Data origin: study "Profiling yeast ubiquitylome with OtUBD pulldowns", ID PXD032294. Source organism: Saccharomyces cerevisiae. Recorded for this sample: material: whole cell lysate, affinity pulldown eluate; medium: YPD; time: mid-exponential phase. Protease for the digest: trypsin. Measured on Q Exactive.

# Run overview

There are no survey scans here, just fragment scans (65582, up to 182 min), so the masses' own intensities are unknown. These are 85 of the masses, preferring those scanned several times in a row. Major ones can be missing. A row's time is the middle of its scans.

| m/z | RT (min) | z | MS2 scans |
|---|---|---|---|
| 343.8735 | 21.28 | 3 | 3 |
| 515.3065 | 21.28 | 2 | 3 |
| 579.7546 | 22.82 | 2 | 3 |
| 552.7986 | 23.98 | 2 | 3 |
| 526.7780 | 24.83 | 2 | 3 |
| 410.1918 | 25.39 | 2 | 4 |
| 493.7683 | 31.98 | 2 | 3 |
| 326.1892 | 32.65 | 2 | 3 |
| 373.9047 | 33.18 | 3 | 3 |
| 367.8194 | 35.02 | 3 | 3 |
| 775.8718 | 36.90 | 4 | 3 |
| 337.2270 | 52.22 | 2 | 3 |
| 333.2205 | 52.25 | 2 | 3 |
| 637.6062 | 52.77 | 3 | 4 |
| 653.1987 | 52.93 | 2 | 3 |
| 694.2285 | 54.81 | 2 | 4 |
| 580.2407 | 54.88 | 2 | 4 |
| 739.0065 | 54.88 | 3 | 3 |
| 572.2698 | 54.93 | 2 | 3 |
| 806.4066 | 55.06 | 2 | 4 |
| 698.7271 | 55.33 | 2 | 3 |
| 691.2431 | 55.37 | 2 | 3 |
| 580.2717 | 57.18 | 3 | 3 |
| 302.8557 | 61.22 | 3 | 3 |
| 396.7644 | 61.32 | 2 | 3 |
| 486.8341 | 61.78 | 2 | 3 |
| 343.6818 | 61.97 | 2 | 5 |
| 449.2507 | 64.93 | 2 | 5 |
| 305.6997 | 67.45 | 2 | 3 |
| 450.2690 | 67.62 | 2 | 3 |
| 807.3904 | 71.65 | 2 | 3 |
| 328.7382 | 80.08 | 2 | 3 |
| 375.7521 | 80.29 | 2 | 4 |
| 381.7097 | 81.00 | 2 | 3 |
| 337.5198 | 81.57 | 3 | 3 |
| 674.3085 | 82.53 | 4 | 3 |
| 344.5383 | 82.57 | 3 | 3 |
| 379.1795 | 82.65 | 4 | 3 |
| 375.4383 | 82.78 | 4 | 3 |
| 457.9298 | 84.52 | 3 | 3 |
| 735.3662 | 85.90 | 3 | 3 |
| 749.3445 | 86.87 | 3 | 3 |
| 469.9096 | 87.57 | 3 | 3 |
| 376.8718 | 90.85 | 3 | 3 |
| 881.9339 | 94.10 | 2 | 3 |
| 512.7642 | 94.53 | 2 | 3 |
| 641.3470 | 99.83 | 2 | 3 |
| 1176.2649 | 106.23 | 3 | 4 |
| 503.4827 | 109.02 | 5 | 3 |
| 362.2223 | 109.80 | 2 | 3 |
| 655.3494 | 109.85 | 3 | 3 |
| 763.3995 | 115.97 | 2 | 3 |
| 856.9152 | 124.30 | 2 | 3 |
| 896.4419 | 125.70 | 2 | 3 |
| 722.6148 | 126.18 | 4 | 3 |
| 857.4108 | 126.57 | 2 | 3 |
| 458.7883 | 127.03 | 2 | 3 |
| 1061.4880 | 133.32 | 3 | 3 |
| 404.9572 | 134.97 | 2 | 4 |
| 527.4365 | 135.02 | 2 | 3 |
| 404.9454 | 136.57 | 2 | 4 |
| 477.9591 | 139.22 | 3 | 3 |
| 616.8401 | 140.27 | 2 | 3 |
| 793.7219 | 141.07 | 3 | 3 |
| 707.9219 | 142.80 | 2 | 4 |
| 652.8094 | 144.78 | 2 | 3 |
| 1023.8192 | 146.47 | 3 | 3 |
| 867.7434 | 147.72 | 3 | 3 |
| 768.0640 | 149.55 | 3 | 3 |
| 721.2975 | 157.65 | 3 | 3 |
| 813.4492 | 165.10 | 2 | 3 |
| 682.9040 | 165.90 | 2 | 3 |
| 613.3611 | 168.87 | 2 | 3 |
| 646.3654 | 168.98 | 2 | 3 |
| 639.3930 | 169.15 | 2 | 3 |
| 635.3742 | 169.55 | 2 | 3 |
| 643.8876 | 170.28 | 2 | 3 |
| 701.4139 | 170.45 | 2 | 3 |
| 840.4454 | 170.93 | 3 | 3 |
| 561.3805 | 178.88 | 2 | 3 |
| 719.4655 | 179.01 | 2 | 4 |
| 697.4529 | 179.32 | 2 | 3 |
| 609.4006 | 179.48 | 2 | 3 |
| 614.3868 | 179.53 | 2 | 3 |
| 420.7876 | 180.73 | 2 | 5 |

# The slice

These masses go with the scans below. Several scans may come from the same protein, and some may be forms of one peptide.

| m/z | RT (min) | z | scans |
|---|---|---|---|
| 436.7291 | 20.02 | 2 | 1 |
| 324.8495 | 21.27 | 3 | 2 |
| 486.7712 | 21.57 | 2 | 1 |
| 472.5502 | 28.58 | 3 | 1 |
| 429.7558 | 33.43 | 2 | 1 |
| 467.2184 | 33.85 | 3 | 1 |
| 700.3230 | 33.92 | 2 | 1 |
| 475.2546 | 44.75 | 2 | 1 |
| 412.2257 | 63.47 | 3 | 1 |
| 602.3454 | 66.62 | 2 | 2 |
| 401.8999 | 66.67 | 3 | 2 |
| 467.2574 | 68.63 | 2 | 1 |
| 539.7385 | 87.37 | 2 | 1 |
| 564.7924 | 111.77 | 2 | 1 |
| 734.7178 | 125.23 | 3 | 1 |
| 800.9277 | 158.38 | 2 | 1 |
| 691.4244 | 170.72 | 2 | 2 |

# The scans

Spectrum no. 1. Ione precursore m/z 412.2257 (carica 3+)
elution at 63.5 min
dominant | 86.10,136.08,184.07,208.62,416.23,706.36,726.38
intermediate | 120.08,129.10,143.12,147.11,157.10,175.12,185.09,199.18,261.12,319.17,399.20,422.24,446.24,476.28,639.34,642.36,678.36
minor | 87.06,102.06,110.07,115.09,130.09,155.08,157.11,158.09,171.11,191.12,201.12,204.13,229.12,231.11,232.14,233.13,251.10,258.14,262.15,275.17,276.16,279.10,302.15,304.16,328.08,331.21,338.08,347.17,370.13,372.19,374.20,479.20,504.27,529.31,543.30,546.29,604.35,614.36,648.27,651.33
Best match: KVM[+15.9949]APYLPGSR [0.99]
Ions assigned:
| m/z | ion |
|---|---|
| 175.12 | y1 +R |
| 262.15 | y2 +S |
| 319.17 | y3 +G |
| 416.23 | y4 +P |
| 208.62 | y4²⁺ |
| 529.31 | y5 +L |
| 446.24 | b4 |
| 543.30 | b5 +P |
| 706.36 | b6 +Y |
| 157.11 | y1-H2O |
| 158.09 | y1-NH3 |
| 302.15 | y3-NH3 |
| 399.20 | y4-NH3 |
| 642.36 | b6-CH4SO |
| 678.36 | a6 |
| 155.08 | internal-PG |
| 233.13 | internal-PY-CO |
| 261.12 | internal-PY |
| 479.20 | internal-M[+15.9949]APY |
| 86.10 | Imm-L/I |
| 136.08 | Imm-Y |

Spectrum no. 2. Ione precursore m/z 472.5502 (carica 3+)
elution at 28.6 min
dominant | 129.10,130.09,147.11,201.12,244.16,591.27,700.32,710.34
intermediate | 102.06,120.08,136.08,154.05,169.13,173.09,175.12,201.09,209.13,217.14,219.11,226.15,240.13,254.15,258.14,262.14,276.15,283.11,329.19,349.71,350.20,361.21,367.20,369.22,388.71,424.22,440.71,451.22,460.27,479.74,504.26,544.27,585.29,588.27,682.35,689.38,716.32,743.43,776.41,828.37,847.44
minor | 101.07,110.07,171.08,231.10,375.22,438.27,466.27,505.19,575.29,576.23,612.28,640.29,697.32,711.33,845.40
Best match: M[+15.9949]YEEASGKEVEK [0.99]
Ions assigned:
| m/z | ion |
|---|---|
| 147.11 | y1 +K |
| 276.15 | y2 +E |
| 375.22 | y3 +V |
| 504.26 | y4 +E |
| 689.38 | y6 +GK |
| 776.41 | y7 +S |
| 388.71 | y7²⁺ |
| 847.44 | y8 +A |
| 424.22 | y8²⁺ |
| 129.10 | y1-H2O |
| 130.09 | y1-NH3 |
| 258.14 | y2-H2O |
| 479.74 | y9-H2O²⁺ |
| 544.27 | y10-H2O²⁺ |
| 505.19 | b4-CH4SO |
| 576.23 | b5-CH4SO |
| 283.11 | a2 |
| 451.22 | precursor-CH4SO³⁺ |
| 102.06 | Imm-E |
| 136.08 | Imm-Y |
Further peaks fit a co-eluting peptide: AERVEDQKVVDK (3+, m/z 472.59): b2 201.09, y2 262.14, y3 361.21, y4 460.27, b5 585.29, b6 700.32, b7 828.37

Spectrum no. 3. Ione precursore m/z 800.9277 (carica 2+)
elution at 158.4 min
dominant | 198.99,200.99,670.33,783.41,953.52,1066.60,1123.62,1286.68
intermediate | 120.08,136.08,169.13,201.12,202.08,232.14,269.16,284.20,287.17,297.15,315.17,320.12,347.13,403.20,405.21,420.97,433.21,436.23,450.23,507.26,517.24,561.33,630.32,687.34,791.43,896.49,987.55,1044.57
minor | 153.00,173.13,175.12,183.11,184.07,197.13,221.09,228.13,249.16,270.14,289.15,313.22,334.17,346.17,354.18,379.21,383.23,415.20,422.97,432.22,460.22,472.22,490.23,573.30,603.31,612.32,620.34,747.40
Best match: GGSLYGLGLIYAGFGR [0.99]
Ions assigned:
| m/z | ion |
|---|---|
| 175.12 | y1 +R |
| 232.14 | y2 +G |
| 379.21 | y3 +F |
| 436.23 | y4 +G |
| 507.26 | y5 +A |
| 670.33 | y6 +Y |
| 783.41 | y7 +I |
| 896.49 | y8 +L |
| 953.52 | y9 +G |
| 1066.60 | y10 +L |
| 1123.62 | y11 +G |
| 1286.68 | y12 +Y |
| 202.08 | b3 +GGS |
| 315.17 | b4 +L |
| 184.07 | b3-H2O |
| 297.15 | b4-H2O |
| 460.22 | b5-H2O |
| 517.24 | b6-H2O |
| 630.32 | b7-H2O |
| 687.34 | b8-H2O |
| 287.17 | a4 |
| 173.13 | internal-SL-CO |
| 183.11 | internal-SL-H2O |
| 201.12 | internal-SL |
| 221.09 | internal-YG |
| 228.13 | internal-GLG |
| 284.20 | internal-LGL |
| 334.17 | internal-LYG |
| 405.21 | internal-IYAG |
| 120.08 | Imm-F |
| 136.08 | Imm-Y |

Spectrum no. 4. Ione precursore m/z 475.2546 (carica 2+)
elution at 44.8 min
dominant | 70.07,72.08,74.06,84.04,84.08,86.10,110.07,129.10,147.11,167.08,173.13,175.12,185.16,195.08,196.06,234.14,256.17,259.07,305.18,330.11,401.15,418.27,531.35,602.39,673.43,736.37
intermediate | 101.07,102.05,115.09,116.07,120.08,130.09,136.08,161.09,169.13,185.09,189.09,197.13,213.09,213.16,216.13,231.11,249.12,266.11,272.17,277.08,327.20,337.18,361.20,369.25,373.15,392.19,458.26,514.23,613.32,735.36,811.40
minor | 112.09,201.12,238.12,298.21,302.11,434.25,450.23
Best match: EM[+15.9949]AALIASK [0.99]
Ions assigned:
| m/z | ion |
|---|---|
| 147.11 | y1 +K |
| 234.14 | y2 +S |
| 305.18 | y3 +A |
| 418.27 | y4 +I |
| 531.35 | y5 +L |
| 602.39 | y6 +A |
| 673.43 | y7 +A |
| 277.08 | b2 +EM[+15.9949] |
| 129.10 | y1-H2O |
| 130.09 | y1-NH3 |
| 216.13 | y2-H2O |
| 201.12 | y4-NH3²⁺ |
| 213.09 | b2-CH4SO |
| 259.07 | b2-H2O |
| 330.11 | b3-H2O |
| 401.15 | b4-H2O |
| 514.23 | b5-H2O |
| 102.05 | a1 |
| 256.17 | internal-AAL |
| 298.21 | internal-ALI |
| 369.25 | internal-AALI |
| 84.04 | Imm-E-H2O |
| 84.08 | Imm-K-NH3 |
| 86.10 | Imm-L/I |

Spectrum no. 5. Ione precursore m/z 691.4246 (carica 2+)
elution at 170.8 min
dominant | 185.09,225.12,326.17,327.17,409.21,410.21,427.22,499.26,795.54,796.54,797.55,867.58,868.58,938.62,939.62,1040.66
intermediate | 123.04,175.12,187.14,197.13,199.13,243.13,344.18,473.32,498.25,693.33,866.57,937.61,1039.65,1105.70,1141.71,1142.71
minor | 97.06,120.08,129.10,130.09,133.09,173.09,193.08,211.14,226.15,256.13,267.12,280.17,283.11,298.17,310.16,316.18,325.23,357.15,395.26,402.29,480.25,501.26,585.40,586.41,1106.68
Best match: [+42.0106]-SLTTAAPLLALLR [0.99]
Ions assigned:
| m/z | ion |
|---|---|
| 175.12 | y1 +R |
| 585.40 | y5 |
| 795.54 | y7 +PL |
| 866.57 | y8 +A |
| 937.61 | y9 +A |
| 243.13 | b2 +[+42.0106]-SL |
| 344.18 | b3 +T |
| 225.12 | b2-H2O |
| 326.17 | b3-H2O |
| 427.22 | b4-H2O |
| 498.25 | b5-H2O |
| 316.18 | a3 |
| 395.26 | internal-APLL |

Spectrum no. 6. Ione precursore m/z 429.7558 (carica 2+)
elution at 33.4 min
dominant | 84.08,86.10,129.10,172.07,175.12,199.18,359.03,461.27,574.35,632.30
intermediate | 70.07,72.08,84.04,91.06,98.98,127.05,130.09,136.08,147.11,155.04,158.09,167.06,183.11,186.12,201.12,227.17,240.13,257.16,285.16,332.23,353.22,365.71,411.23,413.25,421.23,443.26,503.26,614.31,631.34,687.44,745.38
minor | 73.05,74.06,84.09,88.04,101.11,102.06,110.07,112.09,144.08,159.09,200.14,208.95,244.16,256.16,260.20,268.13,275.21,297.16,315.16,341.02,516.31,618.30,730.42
Best match: GNLLEGKK [0.99]
Ions assigned:
| m/z | ion |
|---|---|
| 147.11 | y1 +K |
| 275.21 | y2 +K |
| 332.23 | y3 +G |
| 461.27 | y4 +E |
| 574.35 | y5 +L |
| 687.44 | y6 +L |
| 172.07 | b2 +GN |
| 285.16 | b3 +L |
| 129.10 | y1-H2O |
| 130.09 | y1-NH3 |
| 443.26 | y4-H2O |
| 155.04 | b2-NH3 |
| 268.13 | b3-NH3 |
| 144.08 | a2 |
| 257.16 | a3 |
| 186.12 | internal-GK |
| 199.18 | internal-LL-CO |
| 227.17 | internal-LL |
| 297.16 | internal-EGK-H2O |
| 315.16 | internal-EGK |
| 84.04 | Imm-E-H2O |
| 84.08 | Imm-K-NH3 |
| 86.10 | Imm-L/I |
| 101.11 | Imm-K |
| 102.06 | Imm-E |

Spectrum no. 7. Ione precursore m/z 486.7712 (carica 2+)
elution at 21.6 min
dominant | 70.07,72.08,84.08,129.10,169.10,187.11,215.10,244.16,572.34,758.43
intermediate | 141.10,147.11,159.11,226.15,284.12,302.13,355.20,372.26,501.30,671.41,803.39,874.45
Best match: VDSVAEKPK [0.99]
Ions assigned:
| m/z | ion |
|---|---|
| 147.11 | y1 +K |
| 244.16 | y2 +P |
| 372.26 | y3 +K |
| 501.30 | y4 +E |
| 572.34 | y5 +A |
| 671.41 | y6 +V |
| 758.43 | y7 +S |
| 215.10 | b2 +VD |
| 302.13 | b3 +S |
| 129.10 | y1-H2O |
| 226.15 | y2-H2O |
| 284.12 | b3-H2O |
| 187.11 | a2 |
| 355.20 | internal-EKP |
| 70.07 | Imm-P |
| 72.08 | Imm-V |
| 84.08 | Imm-K-NH3 |

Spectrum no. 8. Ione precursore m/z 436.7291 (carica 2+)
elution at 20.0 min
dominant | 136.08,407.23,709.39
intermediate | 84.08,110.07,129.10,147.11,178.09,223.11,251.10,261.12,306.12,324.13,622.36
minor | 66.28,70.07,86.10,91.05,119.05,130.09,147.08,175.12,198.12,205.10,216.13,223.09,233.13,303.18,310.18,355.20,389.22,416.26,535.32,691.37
Best match: YSSKPYK [0.99]
Ions assigned:
| m/z | ion |
|---|---|
| 147.11 | y1 +K |
| 310.18 | y2 +Y |
| 407.23 | y3 +P |
| 535.32 | y4 +K |
| 622.36 | y5 +S |
| 709.39 | y6 +S |
| 355.20 | y6²⁺ |
| 251.10 | b2 +YS |
| 129.10 | y1-H2O |
| 130.09 | y1-NH3 |
| 389.22 | y3-H2O |
| 691.37 | y6-H2O |
| 223.11 | a2 |
| 198.12 | internal-SK-H2O |
| 216.13 | internal-SK |
| 233.13 | internal-PY-CO |
| 261.12 | internal-PY |
| 70.07 | Imm-P |
| 84.08 | Imm-K-NH3 |
| 136.08 | Imm-Y |

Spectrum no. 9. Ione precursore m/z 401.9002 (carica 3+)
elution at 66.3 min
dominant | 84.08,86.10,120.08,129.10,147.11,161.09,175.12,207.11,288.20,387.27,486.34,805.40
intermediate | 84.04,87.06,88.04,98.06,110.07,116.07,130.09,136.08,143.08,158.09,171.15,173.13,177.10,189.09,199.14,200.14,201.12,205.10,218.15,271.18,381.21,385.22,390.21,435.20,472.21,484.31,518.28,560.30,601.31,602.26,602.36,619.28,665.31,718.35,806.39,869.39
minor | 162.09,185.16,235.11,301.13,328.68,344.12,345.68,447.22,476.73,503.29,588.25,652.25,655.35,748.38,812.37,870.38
Best match: FKGNN[+0.9840]GVVVLR [0.70]; or FKGN[+0.9840]NGVVVLR [0.25]
Same sequence; the site is what is uncertain.
Ions assigned, assuming the first:
| m/z | ion |
|---|---|
| 175.12 | y1 +R |
| 288.20 | y2 +L |
| 387.27 | y3 +V |
| 486.34 | y4 +V |
| 619.28 | b6 |
| 718.35 | b7 +V |
| 158.09 | y1-NH3 |
| 271.18 | y2-NH3 |
| 602.26 | b6-NH3 |
| 171.15 | internal-VV-CO |
| 199.14 | internal-VV |
| 344.12 | internal-GNN[+0.9840]G |
| 84.08 | Imm-K-NH3 |
| 86.10 | Imm-L/I |
| 87.06 | Imm-N |
| 120.08 | Imm-F |

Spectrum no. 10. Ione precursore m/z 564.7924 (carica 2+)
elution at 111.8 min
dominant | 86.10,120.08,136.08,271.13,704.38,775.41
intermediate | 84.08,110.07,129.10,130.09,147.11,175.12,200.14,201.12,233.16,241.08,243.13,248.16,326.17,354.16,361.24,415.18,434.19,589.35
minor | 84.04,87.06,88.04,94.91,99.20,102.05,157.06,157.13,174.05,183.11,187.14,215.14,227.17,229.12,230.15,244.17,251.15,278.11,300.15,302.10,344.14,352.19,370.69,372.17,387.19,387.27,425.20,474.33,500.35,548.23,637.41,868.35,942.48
Best match: [-17.0265]-QELADDLITK [0.99]
Ions assigned:
| m/z | ion |
|---|---|
| 147.11 | y1 +K |
| 248.16 | y2 +T |
| 361.24 | y3 +I |
| 474.33 | y4 +L |
| 589.35 | y5 +D |
| 704.38 | y6 +D |
| 775.41 | y7 +A |
| 241.08 | b2 +[-17.0265]-QE |
| 354.16 | b3 +L |
| 425.20 | b4 +A |
| 129.10 | y1-H2O |
| 130.09 | y1-NH3 |
| 230.15 | y2-H2O |
| 84.04 | a1 |
| 326.17 | a3 |
| 187.14 | internal-IT-CO |
| 201.12 | internal-DL-CO |
| 215.14 | internal-IT |
| 227.17 | internal-LI |
| 229.12 | internal-DL |
| 243.13 | internal-EL |
| 300.15 | internal-LAD |
| 302.10 | internal-ADD |
| 344.14 | internal-DDL |
| 415.18 | internal-LADD |
| 84.08 | Imm-K-NH3 |
| 86.10 | Imm-L/I |
| 88.04 | Imm-D |
| 102.05 | Imm-E |

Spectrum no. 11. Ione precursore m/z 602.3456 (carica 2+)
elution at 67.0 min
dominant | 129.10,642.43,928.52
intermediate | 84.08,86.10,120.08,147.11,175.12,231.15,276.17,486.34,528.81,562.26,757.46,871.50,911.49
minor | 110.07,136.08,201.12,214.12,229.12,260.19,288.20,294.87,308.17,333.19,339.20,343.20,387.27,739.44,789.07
Best match: FKGNN[+0.9840]GVVVLR [0.99]
Ions assigned:
| m/z | ion |
|---|---|
| 175.12 | y1 +R |
| 288.20 | y2 +L |
| 387.27 | y3 +V |
| 486.34 | y4 +V |
| 642.43 | y6 +GV |
| 757.46 | y7 +N[+0.9840] |
| 871.50 | y8 +N |
| 928.52 | y9 +G |
| 528.81 | y10²⁺ +K |
| 276.17 | b2 +FK |
| 333.19 | b3 +G |
| 562.26 | b5 +NN[+0.9840] |
| 911.49 | y9-NH3 |
| 84.08 | Imm-K-NH3 |
| 86.10 | Imm-L/I |
| 120.08 | Imm-F |

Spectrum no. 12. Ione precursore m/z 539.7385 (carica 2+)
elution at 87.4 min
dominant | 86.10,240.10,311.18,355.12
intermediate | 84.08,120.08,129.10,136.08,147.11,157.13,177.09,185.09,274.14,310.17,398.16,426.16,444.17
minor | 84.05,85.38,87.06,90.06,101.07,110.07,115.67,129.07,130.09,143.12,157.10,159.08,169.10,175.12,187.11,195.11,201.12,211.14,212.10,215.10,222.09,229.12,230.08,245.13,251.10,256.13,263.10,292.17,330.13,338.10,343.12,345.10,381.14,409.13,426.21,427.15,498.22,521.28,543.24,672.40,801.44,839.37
Best match: VDDNVDFPSA [0.99]
Ions assigned:
| m/z | ion |
|---|---|
| 90.06 | y1 +A |
| 177.09 | y2 +S |
| 274.14 | y3 +P |
| 215.10 | b2 +VD |
| 330.13 | b3 +D |
| 444.17 | b4 +N |
| 543.24 | b5 +V |
| 159.08 | y2-H2O |
| 256.13 | y3-H2O |
| 426.16 | b4-H2O |
| 427.15 | b4-NH3 |
| 187.11 | a2 |
| 87.06 | Imm-N |
| 120.08 | Imm-F |

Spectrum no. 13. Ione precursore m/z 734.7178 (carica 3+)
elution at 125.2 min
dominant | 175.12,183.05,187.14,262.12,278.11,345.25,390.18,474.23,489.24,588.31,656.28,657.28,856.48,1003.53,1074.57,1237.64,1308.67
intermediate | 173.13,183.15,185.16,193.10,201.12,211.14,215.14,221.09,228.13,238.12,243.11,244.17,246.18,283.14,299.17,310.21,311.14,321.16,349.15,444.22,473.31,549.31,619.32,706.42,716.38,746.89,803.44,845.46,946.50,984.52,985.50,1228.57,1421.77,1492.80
Best match: YGGAFTIALAYAGTGNNSAVKR [0.99]
Ions assigned:
| m/z | ion |
|---|---|
| 175.12 | y1 +R |
| 473.31 | y4 +AVK |
| 845.46 | y8 |
| 946.50 | y9 +T |
| 1003.53 | y10 +G |
| 1074.57 | y11 +A |
| 1237.64 | y12 +Y |
| 619.32 | y12²⁺ |
| 1308.67 | y13 +A |
| 1421.77 | y14 +L |
| 1492.80 | y15 +A |
| 746.89 | y15²⁺ |
| 803.44 | y16²⁺ +I |
| 221.09 | b2 +YG |
| 278.11 | b3 +G |
| 349.15 | b4 +A |
| 985.50 | y10-H2O |
| 193.10 | a2 |
| 321.16 | a4 |

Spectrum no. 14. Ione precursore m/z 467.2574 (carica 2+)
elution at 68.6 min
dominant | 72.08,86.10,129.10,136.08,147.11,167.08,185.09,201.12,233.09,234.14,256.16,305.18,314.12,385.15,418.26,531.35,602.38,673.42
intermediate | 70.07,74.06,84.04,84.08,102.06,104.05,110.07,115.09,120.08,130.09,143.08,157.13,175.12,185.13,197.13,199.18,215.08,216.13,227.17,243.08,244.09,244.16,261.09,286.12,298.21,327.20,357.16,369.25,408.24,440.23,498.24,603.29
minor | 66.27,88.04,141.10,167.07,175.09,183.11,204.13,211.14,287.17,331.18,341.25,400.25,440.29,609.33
Relative to scan 4, the neutral mass is about 15.99 Da lighter. Shared peaks include scan 4's y1, y2, y3, y4, y5, y6 and y7. Moved by the same mass: scan 4's b2 to 261.09.
Best match: EMAALIASK [0.99]
Ions assigned:
| m/z | ion |
|---|---|
| 147.11 | y1 +K |
| 234.14 | y2 +S |
| 305.18 | y3 +A |
| 418.26 | y4 +I |
| 531.35 | y5 +L |
| 602.38 | y6 +A |
| 673.42 | y7 +A |
| 261.09 | b2 +EM |
| 129.10 | y1-H2O |
| 130.09 | y1-NH3 |
| 216.13 | y2-H2O |
| 287.17 | y3-H2O |
| 400.25 | y4-H2O |
| 201.12 | y4-NH3²⁺ |
| 243.08 | b2-H2O |
| 314.12 | b3-H2O |
| 385.15 | b4-H2O |
| 498.24 | b5-H2O |
| 102.06 | a1 |
| 233.09 | a2 |
| 115.09 | internal-AA-CO |
| 143.08 | internal-AA |
| 157.13 | internal-AL-CO |
| 185.13 | internal-AL |
| 199.18 | internal-LI-CO |
| 227.17 | internal-LI |
| 256.16 | internal-AAL |
| 298.21 | internal-ALI |
| 369.25 | internal-AALI |
| 84.04 | Imm-E-H2O |
| 84.08 | Imm-K-NH3 |
| 86.10 | Imm-L/I |
| 104.05 | Imm-M |

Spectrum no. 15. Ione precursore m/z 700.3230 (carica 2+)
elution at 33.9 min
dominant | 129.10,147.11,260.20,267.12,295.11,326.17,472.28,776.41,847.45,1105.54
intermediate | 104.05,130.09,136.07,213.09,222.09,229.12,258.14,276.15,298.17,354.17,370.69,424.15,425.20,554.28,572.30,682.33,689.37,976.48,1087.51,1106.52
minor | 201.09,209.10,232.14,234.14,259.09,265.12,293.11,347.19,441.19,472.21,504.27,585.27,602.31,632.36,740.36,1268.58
Relative to scan 2, the neutral mass is about 16.00 Da lighter. Shared peaks include scan 2's y1, y2, y4, y6, y7 and y8.
Best match: MYEEASGKEVEK [0.99]
Ions assigned:
| m/z | ion |
|---|---|
| 147.11 | y1 +K |
| 276.15 | y2 +E |
| 504.27 | y4 +EV |
| 632.36 | y5 +K |
| 689.37 | y6 +G |
| 776.41 | y7 +S |
| 847.45 | y8 +A |
| 976.48 | y9 +E |
| 1105.54 | y10 +E |
| 1268.58 | y11 +Y |
| 295.11 | b2 +MY |
| 424.15 | b3 +E |
| 129.10 | y1-H2O |
| 130.09 | y1-NH3 |
| 258.14 | y2-H2O |
| 1087.51 | y10-H2O |
| 267.12 | a2 |
| 201.09 | internal-EA |
| 229.12 | internal-EV |
| 259.09 | internal-EE |
| 265.12 | internal-YE-CO |
| 293.11 | internal-YE |
| 104.05 | Imm-M |
| 136.07 | Imm-Y |

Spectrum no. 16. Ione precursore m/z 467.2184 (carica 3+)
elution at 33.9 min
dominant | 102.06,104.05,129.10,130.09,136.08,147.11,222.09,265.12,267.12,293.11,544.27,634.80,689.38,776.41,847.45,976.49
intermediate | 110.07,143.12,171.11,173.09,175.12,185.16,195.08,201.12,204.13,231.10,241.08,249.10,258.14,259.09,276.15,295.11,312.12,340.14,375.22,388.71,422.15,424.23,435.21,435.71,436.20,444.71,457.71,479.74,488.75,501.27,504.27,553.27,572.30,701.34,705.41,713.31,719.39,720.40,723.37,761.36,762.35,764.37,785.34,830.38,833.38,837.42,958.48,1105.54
The same neutral mass as scan 15, in a different charge state and at about the same time. The peaks in common include scan 15's y1, y2, y4, y6, y7, y8, y9 and y10.
Best match: MYEEASGKEVEK [0.99]
Ions assigned:
| m/z | ion |
|---|---|
| 147.11 | y1 +K |
| 276.15 | y2 +E |
| 375.22 | y3 +V |
| 504.27 | y4 +E |
| 689.38 | y6 +GK |
| 776.41 | y7 +S |
| 388.71 | y7²⁺ |
| 847.45 | y8 +A |
| 424.23 | y8²⁺ |
| 976.49 | y9 +E |
| 488.75 | y9²⁺ |
| 1105.54 | y10 +E |
| 553.27 | y10²⁺ |
| 634.80 | y11²⁺ +Y |
| 295.11 | b2 +MY |
| 129.10 | y1-H2O |
| 130.09 | y1-NH3 |
| 258.14 | y2-H2O |
| 958.48 | y9-H2O |
| 479.74 | y9-H2O²⁺ |
| 544.27 | y10-H2O²⁺ |
| 267.12 | a2 |
| 231.10 | internal-EE-CO |
| 241.08 | internal-EE-H2O |
| 259.09 | internal-EE |
| 265.12 | internal-YE-CO |
| 293.11 | internal-YE |
| 422.15 | internal-YEE |
| 102.06 | Imm-E |
| 104.05 | Imm-M |
| 136.08 | Imm-Y |

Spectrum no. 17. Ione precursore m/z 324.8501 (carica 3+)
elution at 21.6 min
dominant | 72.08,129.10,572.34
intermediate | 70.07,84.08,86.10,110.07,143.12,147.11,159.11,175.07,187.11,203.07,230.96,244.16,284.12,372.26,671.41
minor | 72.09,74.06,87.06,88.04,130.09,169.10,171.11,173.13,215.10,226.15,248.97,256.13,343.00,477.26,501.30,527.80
Same neutral mass as scan 7, at another charge and at about the same time. Recurring here: that scan's b2, y1, y2, y3, y4, y5 and y6.
Best match: VDSVAEKPK [0.99]
Ions assigned:
| m/z | ion |
|---|---|
| 147.11 | y1 +K |
| 74.06 | y1²⁺ |
| 244.16 | y2 +P |
| 372.26 | y3 +K |
| 501.30 | y4 +E |
| 572.34 | y5 +A |
| 671.41 | y6 +V |
| 215.10 | b2 +VD |
| 129.10 | y1-H2O |
| 130.09 | y1-NH3 |
| 226.15 | y2-H2O |
| 284.12 | b3-H2O |
| 187.11 | a2 |
| 143.12 | internal-VA-CO |
| 171.11 | internal-VA |
| 175.07 | internal-DS-CO |
| 203.07 | internal-DS |
| 70.07 | Imm-P |
| 72.08 | Imm-V |
| 84.08 | Imm-K-NH3 |
| 88.04 | Imm-D |

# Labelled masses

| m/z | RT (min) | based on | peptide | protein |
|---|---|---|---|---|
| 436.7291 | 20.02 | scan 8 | YSSKPYK | RPN2 |
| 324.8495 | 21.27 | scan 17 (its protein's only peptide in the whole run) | VDSVAEKPK | VID24 (rests on one peptide) |
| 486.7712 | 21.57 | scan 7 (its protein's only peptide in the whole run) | VDSVAEKPK | VID24 (rests on one peptide) |
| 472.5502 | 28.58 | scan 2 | M[+15.9949]YEEASGKEVEK | RPN2 |
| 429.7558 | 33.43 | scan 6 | GNLLEGKK | RPN2 |
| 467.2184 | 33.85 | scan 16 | MYEEASGKEVEK | RPN2 |
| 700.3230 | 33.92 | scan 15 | MYEEASGKEVEK | RPN2 |
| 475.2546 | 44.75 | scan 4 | EM[+15.9949]AALIASK | RPN2 |
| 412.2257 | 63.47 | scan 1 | KVM[+15.9949]APYLPGSR | RPN2 |
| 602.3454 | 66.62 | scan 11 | FKGNN[+0.9840]GVVVLR | RPN2 |
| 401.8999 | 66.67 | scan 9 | FKGNN[+0.9840]GVVVLR (site uncertain) | RPN2 |
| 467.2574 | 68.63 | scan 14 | EMAALIASK | RPN2 |
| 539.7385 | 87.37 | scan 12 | VDDNVDFPSA | RPN2 |
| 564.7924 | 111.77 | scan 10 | [-17.0265]-QELADDLITK | RPN2 |
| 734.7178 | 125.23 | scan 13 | YGGAFTIALAYAGTGNNSAVKR | RPN2 |
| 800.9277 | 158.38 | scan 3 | GGSLYGLGLIYAGFGR | RPN2 |
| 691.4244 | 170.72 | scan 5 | [+42.0106]-SLTTAAPLLALLR | RPN2 |

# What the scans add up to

- Scans 1, 2, 3, 4, 5, 6, 8, 9, 10, 11, 12, 13, 14, 15 and 16: 11 peptides of 26S proteasome regulatory subunit RPN2 (RPN2, P32565). These scans cover residues 2-14, 59-67, 377-394, 402-417, 529-538, 549-570, 787-798, 861-867, 896-906 and 936-945 of its 945 residues.